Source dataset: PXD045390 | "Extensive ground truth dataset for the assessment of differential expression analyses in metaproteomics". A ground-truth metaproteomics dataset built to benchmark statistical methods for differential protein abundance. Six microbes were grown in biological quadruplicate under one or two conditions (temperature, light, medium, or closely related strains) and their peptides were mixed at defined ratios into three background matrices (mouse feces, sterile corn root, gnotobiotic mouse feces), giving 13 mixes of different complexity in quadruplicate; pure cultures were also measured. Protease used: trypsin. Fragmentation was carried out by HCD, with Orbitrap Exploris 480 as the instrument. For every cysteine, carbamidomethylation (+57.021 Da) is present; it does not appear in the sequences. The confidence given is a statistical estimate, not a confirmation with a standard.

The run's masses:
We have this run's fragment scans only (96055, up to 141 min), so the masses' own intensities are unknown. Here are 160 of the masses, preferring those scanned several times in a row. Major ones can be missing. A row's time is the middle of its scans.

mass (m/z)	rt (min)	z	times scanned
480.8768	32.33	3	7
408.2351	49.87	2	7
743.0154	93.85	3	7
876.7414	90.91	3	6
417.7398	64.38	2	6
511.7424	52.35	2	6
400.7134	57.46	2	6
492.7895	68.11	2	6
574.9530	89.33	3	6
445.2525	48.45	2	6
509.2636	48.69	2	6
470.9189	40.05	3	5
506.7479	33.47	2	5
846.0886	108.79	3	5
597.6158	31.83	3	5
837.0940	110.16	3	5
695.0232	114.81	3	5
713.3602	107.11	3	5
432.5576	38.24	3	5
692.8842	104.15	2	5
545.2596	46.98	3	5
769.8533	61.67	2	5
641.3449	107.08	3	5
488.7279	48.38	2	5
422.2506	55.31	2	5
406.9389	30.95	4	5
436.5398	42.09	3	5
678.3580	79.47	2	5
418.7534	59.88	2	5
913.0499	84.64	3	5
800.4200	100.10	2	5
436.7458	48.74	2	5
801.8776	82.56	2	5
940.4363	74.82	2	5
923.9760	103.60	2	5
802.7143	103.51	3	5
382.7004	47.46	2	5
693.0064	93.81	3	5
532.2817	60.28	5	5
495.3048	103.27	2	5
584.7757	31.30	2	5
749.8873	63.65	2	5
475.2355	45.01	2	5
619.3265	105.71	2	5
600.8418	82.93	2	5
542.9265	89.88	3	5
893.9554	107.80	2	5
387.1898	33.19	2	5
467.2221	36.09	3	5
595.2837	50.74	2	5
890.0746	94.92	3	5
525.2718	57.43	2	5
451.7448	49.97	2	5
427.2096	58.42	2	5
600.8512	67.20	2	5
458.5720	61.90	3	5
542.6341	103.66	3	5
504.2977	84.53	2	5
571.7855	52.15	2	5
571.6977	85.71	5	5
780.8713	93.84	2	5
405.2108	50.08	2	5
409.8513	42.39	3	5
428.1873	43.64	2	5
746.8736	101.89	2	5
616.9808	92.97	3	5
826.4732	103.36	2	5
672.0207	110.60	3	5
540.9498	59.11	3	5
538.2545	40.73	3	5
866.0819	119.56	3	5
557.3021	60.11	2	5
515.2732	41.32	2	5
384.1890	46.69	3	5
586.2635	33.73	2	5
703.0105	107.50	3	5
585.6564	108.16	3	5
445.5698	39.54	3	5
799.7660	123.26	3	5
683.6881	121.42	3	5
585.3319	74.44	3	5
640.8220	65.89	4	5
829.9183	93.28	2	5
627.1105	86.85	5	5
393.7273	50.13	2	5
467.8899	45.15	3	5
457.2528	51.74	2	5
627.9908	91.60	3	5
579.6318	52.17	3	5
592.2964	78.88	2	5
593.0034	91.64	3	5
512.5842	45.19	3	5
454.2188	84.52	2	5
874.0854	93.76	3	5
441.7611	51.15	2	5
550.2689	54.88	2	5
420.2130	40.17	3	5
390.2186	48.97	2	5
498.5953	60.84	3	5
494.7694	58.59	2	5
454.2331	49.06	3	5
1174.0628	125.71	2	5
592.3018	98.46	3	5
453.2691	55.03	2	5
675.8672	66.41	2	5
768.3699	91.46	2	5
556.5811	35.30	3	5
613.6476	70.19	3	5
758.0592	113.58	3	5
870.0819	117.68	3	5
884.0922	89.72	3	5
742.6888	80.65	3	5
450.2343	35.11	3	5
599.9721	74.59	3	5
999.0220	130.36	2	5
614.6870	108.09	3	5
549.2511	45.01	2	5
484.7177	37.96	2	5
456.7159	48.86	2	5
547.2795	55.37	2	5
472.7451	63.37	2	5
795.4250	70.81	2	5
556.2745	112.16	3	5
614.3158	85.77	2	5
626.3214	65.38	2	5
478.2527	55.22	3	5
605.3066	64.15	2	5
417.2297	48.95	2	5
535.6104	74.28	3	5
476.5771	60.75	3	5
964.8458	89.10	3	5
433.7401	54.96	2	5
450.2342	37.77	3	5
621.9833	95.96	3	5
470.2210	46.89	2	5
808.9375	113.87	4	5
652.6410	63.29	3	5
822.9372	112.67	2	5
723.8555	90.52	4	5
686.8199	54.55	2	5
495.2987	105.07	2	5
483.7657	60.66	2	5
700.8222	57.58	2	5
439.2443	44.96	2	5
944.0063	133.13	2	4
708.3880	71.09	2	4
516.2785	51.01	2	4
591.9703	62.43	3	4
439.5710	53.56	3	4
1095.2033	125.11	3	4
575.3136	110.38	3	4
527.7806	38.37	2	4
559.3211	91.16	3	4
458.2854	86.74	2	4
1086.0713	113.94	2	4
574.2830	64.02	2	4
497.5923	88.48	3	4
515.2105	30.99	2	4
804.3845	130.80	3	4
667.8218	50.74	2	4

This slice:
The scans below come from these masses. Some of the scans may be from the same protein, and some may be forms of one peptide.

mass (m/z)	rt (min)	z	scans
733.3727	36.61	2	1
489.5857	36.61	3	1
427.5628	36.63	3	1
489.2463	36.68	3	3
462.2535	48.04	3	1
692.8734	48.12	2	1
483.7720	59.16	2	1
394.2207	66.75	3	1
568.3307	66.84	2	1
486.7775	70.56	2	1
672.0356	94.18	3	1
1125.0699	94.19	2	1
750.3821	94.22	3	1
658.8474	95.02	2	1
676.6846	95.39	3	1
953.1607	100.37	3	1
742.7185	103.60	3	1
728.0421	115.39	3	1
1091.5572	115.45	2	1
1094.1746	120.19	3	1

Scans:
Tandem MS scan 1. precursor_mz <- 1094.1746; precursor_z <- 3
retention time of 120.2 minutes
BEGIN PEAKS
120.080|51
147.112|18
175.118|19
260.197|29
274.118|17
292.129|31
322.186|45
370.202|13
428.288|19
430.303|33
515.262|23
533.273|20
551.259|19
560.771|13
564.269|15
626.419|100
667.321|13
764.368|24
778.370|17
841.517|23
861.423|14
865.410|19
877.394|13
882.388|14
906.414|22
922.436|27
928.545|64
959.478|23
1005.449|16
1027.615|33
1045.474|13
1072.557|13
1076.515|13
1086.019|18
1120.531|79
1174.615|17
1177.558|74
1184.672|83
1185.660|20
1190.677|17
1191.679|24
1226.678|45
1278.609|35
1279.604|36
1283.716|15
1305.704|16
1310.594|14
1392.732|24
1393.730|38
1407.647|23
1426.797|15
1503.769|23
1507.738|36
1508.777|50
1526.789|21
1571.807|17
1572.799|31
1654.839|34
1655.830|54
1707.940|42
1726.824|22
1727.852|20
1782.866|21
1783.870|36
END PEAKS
Fragment assignments: y1 +R 175.118; y2 +F 322.186; y4 +ND 551.259; y6 +NV 764.368; y7 +T 865.410; y8 +G 922.436; y10 +PT 1120.531; y10²⁺ 560.771; y11 +G 1177.558; y12 +T 1278.609; y13 +E 1407.647; b8 877.394; b13 1310.594; immonium F 120.080; y12 M+1 1279.604
Putative peptide: LLDGNNSYSGFAATSDLFETGPTGTNVNDFR, high
Likely interfering peptide: GFSLGAFDSDYVSSQPVGILK (2+, m/z 1094.05): y1 147.112; y2 260.197; b3 292.129; y4 430.303; b6 533.273; y6 626.419; y8 841.517; y9 928.545; y10 1027.615; y11 1190.677; y12 1305.704; y13 1392.732

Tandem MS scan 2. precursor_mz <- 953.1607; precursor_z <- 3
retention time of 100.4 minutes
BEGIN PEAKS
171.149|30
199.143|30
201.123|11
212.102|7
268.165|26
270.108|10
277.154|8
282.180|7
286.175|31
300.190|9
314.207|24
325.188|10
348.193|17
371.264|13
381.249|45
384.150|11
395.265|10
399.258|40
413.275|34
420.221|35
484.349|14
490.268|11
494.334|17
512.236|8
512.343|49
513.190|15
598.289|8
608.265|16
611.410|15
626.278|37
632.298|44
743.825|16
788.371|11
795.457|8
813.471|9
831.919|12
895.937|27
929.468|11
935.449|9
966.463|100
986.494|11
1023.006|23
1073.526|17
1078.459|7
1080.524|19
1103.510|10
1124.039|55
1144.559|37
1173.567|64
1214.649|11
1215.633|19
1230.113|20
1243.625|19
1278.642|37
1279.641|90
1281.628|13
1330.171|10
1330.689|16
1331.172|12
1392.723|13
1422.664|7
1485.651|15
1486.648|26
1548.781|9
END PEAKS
Fragment assignments: y4 420.221; y6 +PD 632.298; y9 +PTV 929.468; y10 +G 986.494; y11 +S 1073.526; y12 +A 1144.559; y13 +V 1243.625; y16 +PAH 1548.781; y17²⁺ +N 831.919; y20²⁺ +PGD 966.463; y21²⁺ +I 1023.006; y22²⁺ +D 1080.524; y23²⁺ +S 1124.039; y24²⁺ +V 1173.567; y25²⁺ +I 1230.113; y27²⁺ +SL 1330.171; b2 +VV 199.143; b3 +S 286.175; b4 +L 399.258; b5 +I 512.343; b6 +V 611.410; b8 +SD 813.471; b3-H2O 268.165; b4-H2O 381.249; b5-H2O 494.334; b8-H2O 795.457; a2 171.149; a4 371.264; a5 484.349; int. SL 201.123; int. NP 212.102; int. PGD 270.108; int. VSL-H2O 282.180; int. VSL 300.190; int. SLI 314.207; int. PGDN 384.150; int. VSLI 413.275
Putative peptide: VVSLIVSDIPGDNPAHVASGPTVPDGSTR, very high

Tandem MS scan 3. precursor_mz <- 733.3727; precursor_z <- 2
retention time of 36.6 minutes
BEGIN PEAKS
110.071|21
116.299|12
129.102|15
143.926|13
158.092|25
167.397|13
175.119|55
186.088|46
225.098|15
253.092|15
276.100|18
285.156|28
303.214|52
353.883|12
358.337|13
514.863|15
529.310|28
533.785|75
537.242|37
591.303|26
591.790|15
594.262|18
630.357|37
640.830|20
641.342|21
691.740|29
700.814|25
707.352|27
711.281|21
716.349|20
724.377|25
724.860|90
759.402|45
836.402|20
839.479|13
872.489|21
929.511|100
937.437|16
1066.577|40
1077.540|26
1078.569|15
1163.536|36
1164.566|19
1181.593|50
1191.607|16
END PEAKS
Fragment assignments: y1 +R 175.119; y2 +K 303.214; y4 +PE 529.310; y5 +T 630.357; y6 +E 759.402; y7 +I 872.489; y8 +G 929.511; y9 +H 1066.577; y9²⁺ 533.785; y10 +D 1181.593; y10²⁺ 591.303; y11²⁺ +V 640.830; b2 +NA 186.088; b3 +V 285.156; b5 +DH 537.242; b6 +G 594.262; b7 +I 707.352; b8 +E 836.402; b9 +T 937.437; b11 +PE 1163.536; y10-NH3 1164.566; a2 158.092; p-H2O²⁺ 724.377; p-NH3²⁺ 724.860; int. DH-CO 225.098; int. DH 253.092; immonium H 110.071
Putative peptide: NAVDHGIETPEKR, very high

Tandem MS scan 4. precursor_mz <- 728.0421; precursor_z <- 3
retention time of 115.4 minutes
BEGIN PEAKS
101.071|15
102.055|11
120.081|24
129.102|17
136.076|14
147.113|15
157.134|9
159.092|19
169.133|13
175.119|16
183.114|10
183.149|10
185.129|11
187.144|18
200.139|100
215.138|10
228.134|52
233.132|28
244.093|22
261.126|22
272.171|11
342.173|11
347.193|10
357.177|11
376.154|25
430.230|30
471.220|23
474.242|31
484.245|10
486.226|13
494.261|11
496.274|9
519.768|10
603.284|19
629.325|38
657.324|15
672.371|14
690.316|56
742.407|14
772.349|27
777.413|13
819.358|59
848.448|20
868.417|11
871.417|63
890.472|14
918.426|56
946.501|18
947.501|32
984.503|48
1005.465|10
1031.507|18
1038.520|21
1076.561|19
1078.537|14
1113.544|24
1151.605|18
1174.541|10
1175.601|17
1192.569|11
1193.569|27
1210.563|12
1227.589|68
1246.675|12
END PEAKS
Fragment assignments: y1 +R 175.119; y5 474.242; y6 +E 603.284; y7 +S 690.316; y8 +E 819.358; y9 +V 918.426; y10 +L 1031.507; b5 486.226; b9 868.417; b11 +VA 1038.520; b12 +L 1151.605; b13-H2O 1246.675; int. EGG 244.093; int. EGVA 357.177; immonium Q 101.071; immonium E 102.055
Putative peptide: ATQANPVEGVALLVESEGGGQR, high
Likely interfering peptide: NLNEIVDYFAEK (2+, m/z 727.86): y1 147.113; b2 228.134; y3 347.193; b4 471.220; y4 494.261; y5 657.324; y6 772.349; y7 871.417; y8 984.503; y9 1113.544; y10 1227.589

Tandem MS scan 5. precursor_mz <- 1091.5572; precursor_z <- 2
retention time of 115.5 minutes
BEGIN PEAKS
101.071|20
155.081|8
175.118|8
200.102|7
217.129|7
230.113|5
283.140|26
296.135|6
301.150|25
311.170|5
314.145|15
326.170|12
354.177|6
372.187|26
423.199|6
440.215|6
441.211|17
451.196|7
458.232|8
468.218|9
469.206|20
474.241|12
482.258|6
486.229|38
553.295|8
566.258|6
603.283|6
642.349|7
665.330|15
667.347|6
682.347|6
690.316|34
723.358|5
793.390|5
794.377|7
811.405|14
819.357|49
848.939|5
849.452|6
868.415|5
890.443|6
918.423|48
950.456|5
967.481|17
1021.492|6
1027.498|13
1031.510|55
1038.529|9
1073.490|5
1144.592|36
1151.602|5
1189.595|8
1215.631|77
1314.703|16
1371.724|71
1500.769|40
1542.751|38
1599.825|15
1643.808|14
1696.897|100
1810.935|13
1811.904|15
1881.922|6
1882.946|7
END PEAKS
Same neutral mass as scan 4, at another charge and at about the same time. The peaks in common include that scan's b12, y1, y5, y6, y7, y8, y9 and y10.
Fragment assignments: y1 +R 175.118; y5 474.241; y6 +E 603.283; y7 +S 690.316; y8 +E 819.357; y9 +V 918.423; y10 +L 1031.510; y11 +L 1144.592; y12 +A 1215.631; y13 +V 1314.703; y14 +G 1371.724; y15 +E 1500.769; y16 +V 1599.825; y17 +P 1696.897; y17²⁺ 848.939; y18 +N 1810.935; b3 +ATQ 301.150; b4 +A 372.187; b5 +N 486.229; b7 +PV 682.347; b9 +EG 868.415; b10 +V 967.481; b11 +A 1038.529; b12 +L 1151.602; b2-H2O 155.081; b3-H2O 283.140; b4-H2O 354.177; b5-H2O 468.218; b5-NH3 469.206; b6-NH3 566.258; b7-NH3 665.330; b8-H2O 793.390; b10-NH3 950.456; b11-NH3 1021.492; a5 458.232; int. QA 200.102; int. TQ 230.113; int. NPV 311.170; int. QAN 314.145; int. PVE 326.170; int. NPVE 440.215; int. PVEGV 482.258; int. PVEGVA 553.295; immonium Q 101.071
Putative peptide: ATQANPVEGVALLVESEGGGQR, very high

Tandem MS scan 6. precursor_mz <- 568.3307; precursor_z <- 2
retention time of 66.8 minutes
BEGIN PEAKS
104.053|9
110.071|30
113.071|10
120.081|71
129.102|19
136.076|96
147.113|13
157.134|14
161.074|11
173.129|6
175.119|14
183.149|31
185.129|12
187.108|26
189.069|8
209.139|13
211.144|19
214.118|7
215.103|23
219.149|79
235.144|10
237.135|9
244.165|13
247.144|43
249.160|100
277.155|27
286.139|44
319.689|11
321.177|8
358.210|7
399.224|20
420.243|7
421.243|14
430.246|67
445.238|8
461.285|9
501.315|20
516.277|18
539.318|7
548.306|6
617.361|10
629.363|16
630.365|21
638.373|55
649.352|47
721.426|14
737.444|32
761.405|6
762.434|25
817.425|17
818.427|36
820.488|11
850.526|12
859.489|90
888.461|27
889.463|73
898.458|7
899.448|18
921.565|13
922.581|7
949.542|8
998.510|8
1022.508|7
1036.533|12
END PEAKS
Fragment assignments: y1 +R 175.119; y5 501.315; y6 +H 638.373; y6²⁺ 319.689; y7 +V 737.444; y8 +L 850.526; y9 +A 921.565; y9²⁺ 461.285; b2 +DV 215.103; b3 +A 286.139; b4 +L 399.224; a2 187.108; immonium H 110.071
Putative peptide: DVALVHAAIAR, very high
Likely interfering peptide: LYPLTQVSSK (2+, m/z 568.32): y1 147.113; b2 277.155; y3 321.177; y4 420.243; y5 548.306; y6 649.352; y7 762.434; y8 859.489

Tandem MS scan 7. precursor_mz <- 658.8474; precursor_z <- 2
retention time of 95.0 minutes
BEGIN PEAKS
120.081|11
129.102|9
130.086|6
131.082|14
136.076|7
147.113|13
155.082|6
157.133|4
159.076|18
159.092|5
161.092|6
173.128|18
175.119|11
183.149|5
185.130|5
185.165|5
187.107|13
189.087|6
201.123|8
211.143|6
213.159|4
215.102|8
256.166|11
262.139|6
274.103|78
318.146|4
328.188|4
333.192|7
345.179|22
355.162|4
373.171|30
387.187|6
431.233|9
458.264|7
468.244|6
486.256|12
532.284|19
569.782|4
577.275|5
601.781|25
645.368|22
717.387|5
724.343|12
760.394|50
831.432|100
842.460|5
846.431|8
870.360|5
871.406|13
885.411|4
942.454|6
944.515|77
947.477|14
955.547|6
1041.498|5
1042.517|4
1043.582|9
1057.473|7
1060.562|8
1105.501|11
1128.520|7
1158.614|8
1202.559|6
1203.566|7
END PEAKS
Fragment assignments: y1 +R 175.119; y4 +NAA 431.233; y5 +T 532.284; y6 +L 645.368; y7 +D 760.394; y8 +A 831.432; y9 +L 944.515; y10 +V 1043.582; y11 +D 1158.614; b2 +SA 159.076; b3 +D 274.103; b4 +V 373.171; b5 +L 486.256; b4-H2O 355.162; b5-H2O 468.244; a2 131.082; a4 345.179; a5 458.264; int. LA-CO 157.133; int. LA 185.130; int. VL-CO 185.165; int. DV-CO 187.107; int. VL 213.159; int. DV 215.102; int. DVL 328.188
Putative peptide: SADVLADLTNAAR, very high
Likely interfering peptide: AAILTEIDNSLR (2+, m/z 658.37): b3 256.166; y6 717.387; y7 846.431; y8 947.477; y9 1060.562

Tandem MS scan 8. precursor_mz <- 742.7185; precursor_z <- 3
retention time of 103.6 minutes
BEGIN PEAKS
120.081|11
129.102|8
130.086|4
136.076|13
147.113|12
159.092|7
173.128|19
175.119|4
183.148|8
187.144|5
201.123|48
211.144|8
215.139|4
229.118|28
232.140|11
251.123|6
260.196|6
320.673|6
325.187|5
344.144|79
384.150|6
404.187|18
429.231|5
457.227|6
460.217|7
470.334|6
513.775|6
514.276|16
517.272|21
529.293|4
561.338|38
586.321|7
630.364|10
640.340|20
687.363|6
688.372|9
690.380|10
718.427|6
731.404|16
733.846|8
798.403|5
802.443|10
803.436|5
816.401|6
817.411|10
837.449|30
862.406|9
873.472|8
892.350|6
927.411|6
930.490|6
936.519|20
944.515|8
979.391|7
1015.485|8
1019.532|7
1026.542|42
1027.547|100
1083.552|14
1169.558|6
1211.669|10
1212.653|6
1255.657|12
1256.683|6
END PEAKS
Fragment assignments: y1 +R 175.119; y2 +G 232.140; y4 +GD 404.187; y5 +L 517.272; y7 +TI 731.404; y8 +A 802.443; y9 +A 873.472; y10 +A 944.515; y13 +PGI 1211.669; b2 +SL 201.123; b9 1015.485; b11 +PG 1169.558; a2 173.128; immonium Y 136.076
Putative peptide: SLEANYTHVPGIAAATILGDGR, very high
Likely interfering peptide: DIDLPLETGPGEVK (2+, m/z 741.89): y1 147.113; b2 229.118; b3 344.144; b4 457.227; y5 529.293; y6 586.321; y7 687.363; y10 1026.542

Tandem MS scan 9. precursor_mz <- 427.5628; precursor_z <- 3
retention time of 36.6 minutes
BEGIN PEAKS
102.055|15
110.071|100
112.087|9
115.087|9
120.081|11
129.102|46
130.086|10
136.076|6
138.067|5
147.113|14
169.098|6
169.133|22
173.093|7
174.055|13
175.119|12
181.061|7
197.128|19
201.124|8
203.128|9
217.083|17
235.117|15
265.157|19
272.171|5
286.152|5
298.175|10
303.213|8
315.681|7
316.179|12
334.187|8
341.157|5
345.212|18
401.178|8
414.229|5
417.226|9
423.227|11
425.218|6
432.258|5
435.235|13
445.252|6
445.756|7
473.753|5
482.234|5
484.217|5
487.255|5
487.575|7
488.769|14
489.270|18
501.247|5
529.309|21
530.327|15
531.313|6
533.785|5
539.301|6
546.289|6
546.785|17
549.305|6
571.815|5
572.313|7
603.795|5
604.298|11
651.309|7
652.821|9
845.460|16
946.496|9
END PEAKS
Against scan 3, this peptide measures about 185.06 Da lighter. The peaks in common include scan 3's y1, y2, y4 and y9²⁺.
Fragment assignments: y1 +R 175.119; y2 +K 303.213; y3 +E 432.258; y4 +P 529.309; y4²⁺ 265.157; y5²⁺ +T 315.681; y9²⁺ 533.785; b6 651.309; immonium E 102.055; immonium H 110.071; immonium R-NH3 112.087
Putative peptide: VDHGIETPEKR, moderate

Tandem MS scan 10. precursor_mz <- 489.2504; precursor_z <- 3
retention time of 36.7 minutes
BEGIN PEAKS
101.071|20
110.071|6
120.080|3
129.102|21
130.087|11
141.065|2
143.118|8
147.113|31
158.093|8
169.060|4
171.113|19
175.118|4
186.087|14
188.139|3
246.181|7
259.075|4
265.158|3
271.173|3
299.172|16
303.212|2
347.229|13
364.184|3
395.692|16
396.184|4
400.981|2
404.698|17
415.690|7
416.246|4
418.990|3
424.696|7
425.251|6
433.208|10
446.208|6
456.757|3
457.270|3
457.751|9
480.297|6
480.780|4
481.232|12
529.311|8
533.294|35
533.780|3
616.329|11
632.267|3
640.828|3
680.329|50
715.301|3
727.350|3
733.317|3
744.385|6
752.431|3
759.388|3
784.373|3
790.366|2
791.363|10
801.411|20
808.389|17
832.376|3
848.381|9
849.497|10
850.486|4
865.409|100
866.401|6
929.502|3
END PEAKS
Same neutral mass as scan 3, in a different charge state and at about the same time. The peaks in common include scan 3's b2, y1, y2, y4, y6, y8, y9²⁺ and y11²⁺.
Fragment assignments: y1 +R 175.118; y2 +K 303.212; y4 +PE 529.311; y4²⁺ 265.158; y6 +ET 759.388; y8 +GI 929.502; y9²⁺ +H 533.780; y11²⁺ +VD 640.828; b2 +NA 186.087; b2-NH3 169.060; a2 158.093; immonium H 110.071
Putative peptide: NAVDHGIETPEKR, high
Likely interfering peptide: LGQM[+15.9949]GETVK (2+, m/z 489.75): y1 147.113; b2 171.113; y2 246.181; b3 299.172; y3 347.229; b6 632.267; y6 680.329; b7 733.317; b8 832.376; y8 865.409

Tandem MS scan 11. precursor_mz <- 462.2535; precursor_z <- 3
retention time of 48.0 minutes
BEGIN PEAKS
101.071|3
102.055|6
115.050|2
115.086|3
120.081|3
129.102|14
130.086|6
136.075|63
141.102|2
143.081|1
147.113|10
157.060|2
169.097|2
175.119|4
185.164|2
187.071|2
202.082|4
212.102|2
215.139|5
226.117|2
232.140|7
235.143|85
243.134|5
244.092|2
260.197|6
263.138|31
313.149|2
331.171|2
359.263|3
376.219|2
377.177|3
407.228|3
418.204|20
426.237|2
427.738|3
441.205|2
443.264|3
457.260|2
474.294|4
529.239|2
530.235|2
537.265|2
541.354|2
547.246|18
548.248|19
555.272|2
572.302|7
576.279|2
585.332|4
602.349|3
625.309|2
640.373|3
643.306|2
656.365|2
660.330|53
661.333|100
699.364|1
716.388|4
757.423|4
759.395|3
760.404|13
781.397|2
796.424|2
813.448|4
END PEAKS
Fragment assignments: y1 +K 147.113; y2 +L 260.197; y3 +V 359.263; y4 +D 474.294; y5 +Q 602.349; y6 +N 716.388; y7 +P 813.448; y7²⁺ 407.228; b2 +SN 202.082; b4 +KL 443.264; b5 +E 572.302; y1-H2O 129.102; y1-NH3 130.086; y4-NH3 457.260; y5-NH3 585.332; y6-NH3 699.364; y7-NH3 796.424; b3-NH3 313.149; b4-NH3 426.237; b5-NH3 555.272; immonium Q 101.071; immonium E 102.055
Putative peptide: SNKLEPNQDVLK, high
Likely interfering peptide: YVLEGEGR (2+, m/z 461.73): y1 175.119; y2 232.140; b2 263.138; y4 418.204; y5 547.246; y6 660.330; y7 759.395

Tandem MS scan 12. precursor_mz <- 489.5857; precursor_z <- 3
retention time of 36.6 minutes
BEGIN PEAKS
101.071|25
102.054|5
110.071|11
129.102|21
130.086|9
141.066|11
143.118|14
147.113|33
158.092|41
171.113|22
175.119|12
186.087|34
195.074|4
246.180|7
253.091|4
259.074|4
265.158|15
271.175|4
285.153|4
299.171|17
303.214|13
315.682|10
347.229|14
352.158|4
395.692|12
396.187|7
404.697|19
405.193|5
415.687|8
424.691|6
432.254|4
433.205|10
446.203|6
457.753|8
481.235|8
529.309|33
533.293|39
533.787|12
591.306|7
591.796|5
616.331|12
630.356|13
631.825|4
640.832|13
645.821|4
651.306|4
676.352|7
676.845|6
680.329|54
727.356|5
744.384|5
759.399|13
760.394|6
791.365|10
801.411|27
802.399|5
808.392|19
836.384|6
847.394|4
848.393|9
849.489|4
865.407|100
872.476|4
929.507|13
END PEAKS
Fragment assignments: y1 +R 175.119; y2 +K 303.214; y3 +E 432.254; y4 +P 529.309; y4²⁺ 265.158; y5 +T 630.356; y5²⁺ 315.682; y6 +E 759.399; y7 +I 872.476; y8 +G 929.507; y9²⁺ +H 533.787; y11²⁺ +VD 640.832; y12²⁺ +A 676.352; b2 +NA 186.087; b3 +V 285.153; b8 836.384; y11-H2O²⁺ 631.825; a2 158.092; a8 808.392; int. VDH 352.158; immonium E 102.054; immonium H 110.071
Putative peptide: NAVDHGIETPEKR isolated at M+1, very high

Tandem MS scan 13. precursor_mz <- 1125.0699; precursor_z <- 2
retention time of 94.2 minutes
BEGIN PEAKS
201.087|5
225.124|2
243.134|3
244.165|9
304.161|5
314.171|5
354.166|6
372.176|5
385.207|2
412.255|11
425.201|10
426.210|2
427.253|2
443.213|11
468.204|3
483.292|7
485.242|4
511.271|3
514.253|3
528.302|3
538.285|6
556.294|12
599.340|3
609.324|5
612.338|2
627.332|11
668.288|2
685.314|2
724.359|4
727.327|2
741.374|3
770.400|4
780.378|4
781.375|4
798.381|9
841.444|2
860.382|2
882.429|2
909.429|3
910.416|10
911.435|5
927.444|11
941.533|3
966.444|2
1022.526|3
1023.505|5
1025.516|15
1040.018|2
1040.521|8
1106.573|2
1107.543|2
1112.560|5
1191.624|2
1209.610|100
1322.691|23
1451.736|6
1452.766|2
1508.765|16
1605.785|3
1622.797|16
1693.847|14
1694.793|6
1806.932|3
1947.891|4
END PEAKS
Fragment assignments: y2 +PK 244.165; y4 +PA 412.255; y5 +A 483.292; y6 +E 612.338; y8 +SA 770.400; y9 +A 841.444; y11 +PS 1025.516; y12 +S 1112.560; y13 +P 1209.610; y14 +L 1322.691; y15 +E 1451.736; y16 +G 1508.765; y17 +N 1622.797; y18 +A 1693.847; y19 +L 1806.932; b2 +EL 243.134; b3 +E 372.176; b4 +A 443.213; b5 +L 556.294; b6 +A 627.332; b7 +N 741.374; b9 +GE 927.444; b10 +L 1040.521; y10-NH3 911.435; y17-NH3 1605.785; b2-H2O 225.124; b3-H2O 354.166; b4-H2O 425.201; b5-H2O 538.285; b6-H2O 609.324; b7-NH3 724.359; b8-H2O 780.378; b8-NH3 781.375; b9-H2O 909.429; b9-NH3 910.416; b10-H2O 1022.526; b10-NH3 1023.505; a5 528.302; a6 599.340; int. EA 201.087; int. LEA 314.171; int. EALA 385.207; int. LEAL 427.253
Putative peptide: ELEALANGELPSPSASAEAPAPK, very high

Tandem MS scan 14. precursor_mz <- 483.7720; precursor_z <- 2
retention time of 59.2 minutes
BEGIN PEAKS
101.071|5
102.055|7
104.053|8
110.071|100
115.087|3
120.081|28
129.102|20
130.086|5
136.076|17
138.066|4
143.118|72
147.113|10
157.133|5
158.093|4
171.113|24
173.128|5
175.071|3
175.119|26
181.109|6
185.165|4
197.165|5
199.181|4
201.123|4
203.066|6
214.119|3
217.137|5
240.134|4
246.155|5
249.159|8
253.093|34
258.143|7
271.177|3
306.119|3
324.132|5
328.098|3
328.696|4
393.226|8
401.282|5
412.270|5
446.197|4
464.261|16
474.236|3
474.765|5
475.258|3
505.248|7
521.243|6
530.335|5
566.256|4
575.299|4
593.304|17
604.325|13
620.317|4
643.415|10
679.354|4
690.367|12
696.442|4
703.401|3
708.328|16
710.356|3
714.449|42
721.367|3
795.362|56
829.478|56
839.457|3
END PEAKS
Fragment assignments: y1 +R 175.119; y3 +II 401.282; y4 +E 530.335; y5 +L 643.415; y6 +A 714.449; y7 +D 829.478; b2 +HD 253.093; b3 +A 324.132; b5 +LE 566.256; y1-NH3 158.093; y2-NH3 271.177; y6-H2O 696.442; b3-H2O 306.119; p-H2O²⁺ 474.765; p-NH3²⁺ 475.258; immonium E 102.055; immonium H 110.071
Putative peptide: HDALEIIR, very high
Likely interfering peptide: GLSDEAFAR (2+, m/z 483.24): b2 171.113; y2 246.155; b3 258.143; y3 393.226; y4 464.261; y5 593.304; y6 708.328; y7 795.362

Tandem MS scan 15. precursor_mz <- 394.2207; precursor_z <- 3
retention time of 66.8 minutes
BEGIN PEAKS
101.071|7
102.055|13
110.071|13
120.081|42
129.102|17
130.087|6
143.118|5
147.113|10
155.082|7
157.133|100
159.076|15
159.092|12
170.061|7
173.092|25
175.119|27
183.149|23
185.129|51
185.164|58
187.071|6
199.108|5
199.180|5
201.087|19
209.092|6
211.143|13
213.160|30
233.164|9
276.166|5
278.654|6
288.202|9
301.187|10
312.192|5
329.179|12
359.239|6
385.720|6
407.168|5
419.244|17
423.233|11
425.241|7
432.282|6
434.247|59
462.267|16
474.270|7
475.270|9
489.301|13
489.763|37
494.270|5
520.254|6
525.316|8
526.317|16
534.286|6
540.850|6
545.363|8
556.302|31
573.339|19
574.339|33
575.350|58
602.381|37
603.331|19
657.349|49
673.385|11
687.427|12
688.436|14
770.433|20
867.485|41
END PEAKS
Fragment assignments: y1 +R 175.119; y2 +I 288.202; y3 +M 419.244; y4 +H 556.302; y4²⁺ 278.654; y5 +T 657.349; y5²⁺ 329.179; y6 +L 770.433; y6²⁺ 385.720; y7 +P 867.485; y7²⁺ 434.247; y9²⁺ +AE 534.286; b2 +LA 185.129; y7-H2O²⁺ 425.241; y8-H2O²⁺ 489.763; a2 157.133; int. AE-CO 173.092; int. PL-CO 183.149; int. AE 201.087; int. PL 211.143; int. PLT 312.192; immonium E 102.055; immonium H 110.071
Putative peptide: LAEPLTHMIR, very high

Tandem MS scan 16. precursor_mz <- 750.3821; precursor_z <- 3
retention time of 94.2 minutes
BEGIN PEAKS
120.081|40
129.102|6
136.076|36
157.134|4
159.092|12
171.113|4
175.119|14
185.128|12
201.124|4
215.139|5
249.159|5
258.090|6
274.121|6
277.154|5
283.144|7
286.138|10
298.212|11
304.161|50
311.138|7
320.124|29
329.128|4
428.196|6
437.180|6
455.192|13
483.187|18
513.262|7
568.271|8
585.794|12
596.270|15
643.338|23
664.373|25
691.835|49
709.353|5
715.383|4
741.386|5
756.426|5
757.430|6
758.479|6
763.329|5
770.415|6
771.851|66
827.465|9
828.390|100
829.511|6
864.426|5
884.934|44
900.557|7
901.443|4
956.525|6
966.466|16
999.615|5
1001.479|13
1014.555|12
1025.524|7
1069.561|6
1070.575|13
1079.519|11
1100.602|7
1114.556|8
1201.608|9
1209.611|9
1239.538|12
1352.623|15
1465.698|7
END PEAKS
Same neutral mass as scan 13, in a different charge state and at about the same time. Shared peaks include that scan's b7, y8, y11 and y13.
Fragment assignments: y8 770.415; y11 +PSA 1025.524; y11²⁺ 513.262; y13 +PS 1209.611; b7 741.386; y1-H2O 129.102; a2 215.139
Putative peptide: ELEALANGELPSPSASAEAPAPK, low
Likely interfering peptide: AIIMNQALPIEER (2+, m/z 749.41): y1 175.119; b2 185.128; b3 298.212; y2 304.161; y5 643.338; y6 756.426; y7 827.465; y9 1069.561

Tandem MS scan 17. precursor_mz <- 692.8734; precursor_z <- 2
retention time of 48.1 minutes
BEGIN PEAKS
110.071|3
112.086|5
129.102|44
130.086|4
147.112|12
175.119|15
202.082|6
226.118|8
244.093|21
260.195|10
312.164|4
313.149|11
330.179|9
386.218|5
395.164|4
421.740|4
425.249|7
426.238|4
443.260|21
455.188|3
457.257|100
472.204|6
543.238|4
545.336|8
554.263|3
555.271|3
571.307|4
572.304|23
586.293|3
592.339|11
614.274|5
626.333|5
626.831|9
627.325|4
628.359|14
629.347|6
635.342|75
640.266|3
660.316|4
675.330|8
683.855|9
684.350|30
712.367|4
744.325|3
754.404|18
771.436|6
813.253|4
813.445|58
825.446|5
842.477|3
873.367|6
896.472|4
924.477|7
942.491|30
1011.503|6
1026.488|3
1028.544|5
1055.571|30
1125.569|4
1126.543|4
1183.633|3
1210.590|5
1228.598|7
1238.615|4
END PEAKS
Same neutral mass as scan 11, at another charge and at about the same time. Shared peaks include that scan's b2, b4, b5, y1, y2 and y7.
Fragment assignments: y1 +K 147.112; y2 +L 260.195; y7 813.445; y8 +E 942.491; y9 +L 1055.571; y10²⁺ +K 592.339; b2 +SN 202.082; b3 +K 330.179; b4 +L 443.260; b5 +E 572.304; b9 1026.488; b10 +V 1125.569; b11 +L 1238.615; y1-H2O 129.102; y1-NH3 130.086; y4-NH3 457.257; y8-H2O 924.477; b3-H2O 312.164; b3-NH3 313.149; b4-H2O 425.249; b4-NH3 426.238; b5-NH3 555.271; p-NH3²⁺ 684.350; int. QD 244.093; int. PNQD 455.188
Putative peptide: SNKLEPNQDVLK, very high

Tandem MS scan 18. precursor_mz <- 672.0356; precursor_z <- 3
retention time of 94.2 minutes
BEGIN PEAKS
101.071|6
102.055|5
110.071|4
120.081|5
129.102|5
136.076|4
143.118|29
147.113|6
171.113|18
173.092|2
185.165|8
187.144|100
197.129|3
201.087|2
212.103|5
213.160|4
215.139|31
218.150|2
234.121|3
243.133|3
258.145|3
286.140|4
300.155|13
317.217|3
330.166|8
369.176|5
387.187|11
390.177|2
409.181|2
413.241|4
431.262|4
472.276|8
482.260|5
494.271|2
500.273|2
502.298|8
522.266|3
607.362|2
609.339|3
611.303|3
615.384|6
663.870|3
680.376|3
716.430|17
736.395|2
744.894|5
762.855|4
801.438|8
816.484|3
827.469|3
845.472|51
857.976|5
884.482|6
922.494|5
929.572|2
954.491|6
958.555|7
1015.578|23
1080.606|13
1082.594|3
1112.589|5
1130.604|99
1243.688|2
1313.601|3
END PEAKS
Fragment assignments: y1 +K 147.113; y2 +A 218.150; y10 884.482; y12 +PV 1080.606; y13²⁺ +H 609.339; y15²⁺ +AA 680.376; y16²⁺ +E 744.894; y17²⁺ +I 801.438; y18²⁺ +I 857.976; y19²⁺ +E 922.494; b2 +GI 171.113; b3 +E 300.155; b4 +I 413.241; y1-H2O 129.102; a2 143.118; int. EAAH 409.181; immonium E 102.055; immonium H 110.071
Putative peptide: GIEIIEAAHPVPDAAGLAAAK, low; else GIEILEAAHPVPDAAGLAAAK, low
I/L variants: identical fragment masses.
Likely interfering peptide: TIDGIETLANGIK (2+, m/z 672.87): b2 215.139; y3 317.217; b3 330.166; b4 387.187; y4 431.262; b5 500.273; y5 502.298; y6 615.384; y7 716.430; y8 845.472; y9 958.555; y10 1015.578; y11 1130.604; y12 1243.688

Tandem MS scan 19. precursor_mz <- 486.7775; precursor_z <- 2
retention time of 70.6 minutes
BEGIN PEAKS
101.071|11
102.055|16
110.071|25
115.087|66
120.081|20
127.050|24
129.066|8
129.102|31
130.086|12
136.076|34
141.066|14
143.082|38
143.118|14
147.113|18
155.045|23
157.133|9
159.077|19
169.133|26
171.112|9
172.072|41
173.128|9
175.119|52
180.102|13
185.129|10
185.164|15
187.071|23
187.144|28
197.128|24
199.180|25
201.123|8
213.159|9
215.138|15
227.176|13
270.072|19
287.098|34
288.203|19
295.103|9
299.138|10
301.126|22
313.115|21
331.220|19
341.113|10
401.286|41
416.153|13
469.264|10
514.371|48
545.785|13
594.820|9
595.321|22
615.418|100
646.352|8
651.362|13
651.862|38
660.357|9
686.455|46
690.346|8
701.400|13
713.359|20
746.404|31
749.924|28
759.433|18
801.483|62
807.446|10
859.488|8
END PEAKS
Fragment assignments: y1 +R 175.119; y2 +L 288.203; y3 +L 401.286; y4 +L 514.371; y5 +T 615.418; y6 +A 686.455; y7 +D 801.483; b2 +GN 172.072; b3 +D 287.098; b2-NH3 155.045; b3-NH3 270.072
Putative peptide: GNDATLLLR, very high

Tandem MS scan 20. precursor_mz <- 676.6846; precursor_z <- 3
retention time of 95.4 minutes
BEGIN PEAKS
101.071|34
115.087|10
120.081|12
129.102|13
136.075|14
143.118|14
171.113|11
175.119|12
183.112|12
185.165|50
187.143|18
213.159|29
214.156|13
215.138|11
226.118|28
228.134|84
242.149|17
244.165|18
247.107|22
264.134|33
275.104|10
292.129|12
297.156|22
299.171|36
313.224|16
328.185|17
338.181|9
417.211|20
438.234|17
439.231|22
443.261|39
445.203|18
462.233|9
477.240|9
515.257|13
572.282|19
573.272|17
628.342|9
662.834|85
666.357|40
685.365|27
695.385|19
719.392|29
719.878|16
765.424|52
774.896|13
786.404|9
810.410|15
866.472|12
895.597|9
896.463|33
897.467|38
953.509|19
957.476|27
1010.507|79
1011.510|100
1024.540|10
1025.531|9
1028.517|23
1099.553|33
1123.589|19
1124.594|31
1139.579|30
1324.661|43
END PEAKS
Fragment assignments: y2 +PK 244.165; y6 695.385; y7 +D 810.410; y8 +F 957.476; y9 +A 1028.517; y10 +A 1099.553; y12 +PQ 1324.661; y12²⁺ 662.834; b2 +QY 292.129; b4 +GL 462.233; y1-H2O 129.102; y9-H2O 1010.507; y14-NH3²⁺ 774.896; b2-NH3 275.104; b4-NH3 445.203; b5-H2O 572.282; b5-NH3 573.272; b6-H2O 685.365; a1 101.071; a2 264.134; int. PQA 297.156; int. GLQ 299.171; int. PQAAF 515.257; immonium F 120.081; immonium Y 136.075; y9-H2O M+1 1011.510
Putative peptide: QYGLQLPQAAFDHLNSPK isolated at M+1, very high

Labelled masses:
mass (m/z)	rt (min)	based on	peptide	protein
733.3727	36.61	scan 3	NAVDHGIETPEKR	cheA1
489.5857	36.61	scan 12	NAVDHGIETPEKR isolated at M+1	cheA1
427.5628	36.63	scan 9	VDHGIETPEKR (uncertain)	cheA1, if the peptide is right
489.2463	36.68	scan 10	NAVDHGIETPEKR	cheA1
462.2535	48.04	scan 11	SNKLEPNQDVLK	cheA1
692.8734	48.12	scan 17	SNKLEPNQDVLK	cheA1
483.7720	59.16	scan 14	HDALEIIR	Glycerate kinase (Q1MHR0)
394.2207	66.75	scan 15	LAEPLTHMIR	cheA1
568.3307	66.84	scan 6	DVALVHAAIAR	Glycerate kinase (Q1MHR0)
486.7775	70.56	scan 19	GNDATLLLR	cheA1
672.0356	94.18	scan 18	GIEIIEAAHPVPDAAGLAAAK (I or L uncertain)	Glycerate kinase (Q1MHR0)
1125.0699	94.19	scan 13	ELEALANGELPSPSASAEAPAPK	cheA1
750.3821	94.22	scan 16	ELEALANGELPSPSASAEAPAPK (uncertain)	cheA1, if the peptide is right
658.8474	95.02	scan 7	SADVLADLTNAAR	cheA1
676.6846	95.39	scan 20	QYGLQLPQAAFDHLNSPK isolated at M+1	Glycerate kinase (Q1MHR0)
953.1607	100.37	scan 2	VVSLIVSDIPGDNPAHVASGPTVPDGSTR	Glycerate kinase (Q1MHR0)
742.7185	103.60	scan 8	SLEANYTHVPGIAAATILGDGR	cheA1
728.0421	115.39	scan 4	ATQANPVEGVALLVESEGGGQR	cheA1
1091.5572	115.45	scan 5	ATQANPVEGVALLVESEGGGQR	cheA1
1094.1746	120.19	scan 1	LLDGNNSYSGFAATSDLFETGPTGTNVNDFR	Glycerate kinase (Q1MHR0)

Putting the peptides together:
- Scans 1, 2, 6, 14, 18 and 20: 6 peptides of Glycerate kinase (RL2008, Q1MHR0, Rhizobium johnstonii). These scans cover residues 96-116, 195-249, 302-312 and 403-433 of its 438 residues.
- Scans 3, 4, 5, 7, 8, 10, 11, 12, 13, 15, 17 and 19: 8 peptides of Chemotaxis protein CheA (cheA1, Q1MLH1, Rhizobium johnstonii). These scans cover residues 76-87, 92-104, 120-142, 200-208, 470-492, 673-694 and 711-732 of its 761 residues. Scans 9 and 16 may belong here too.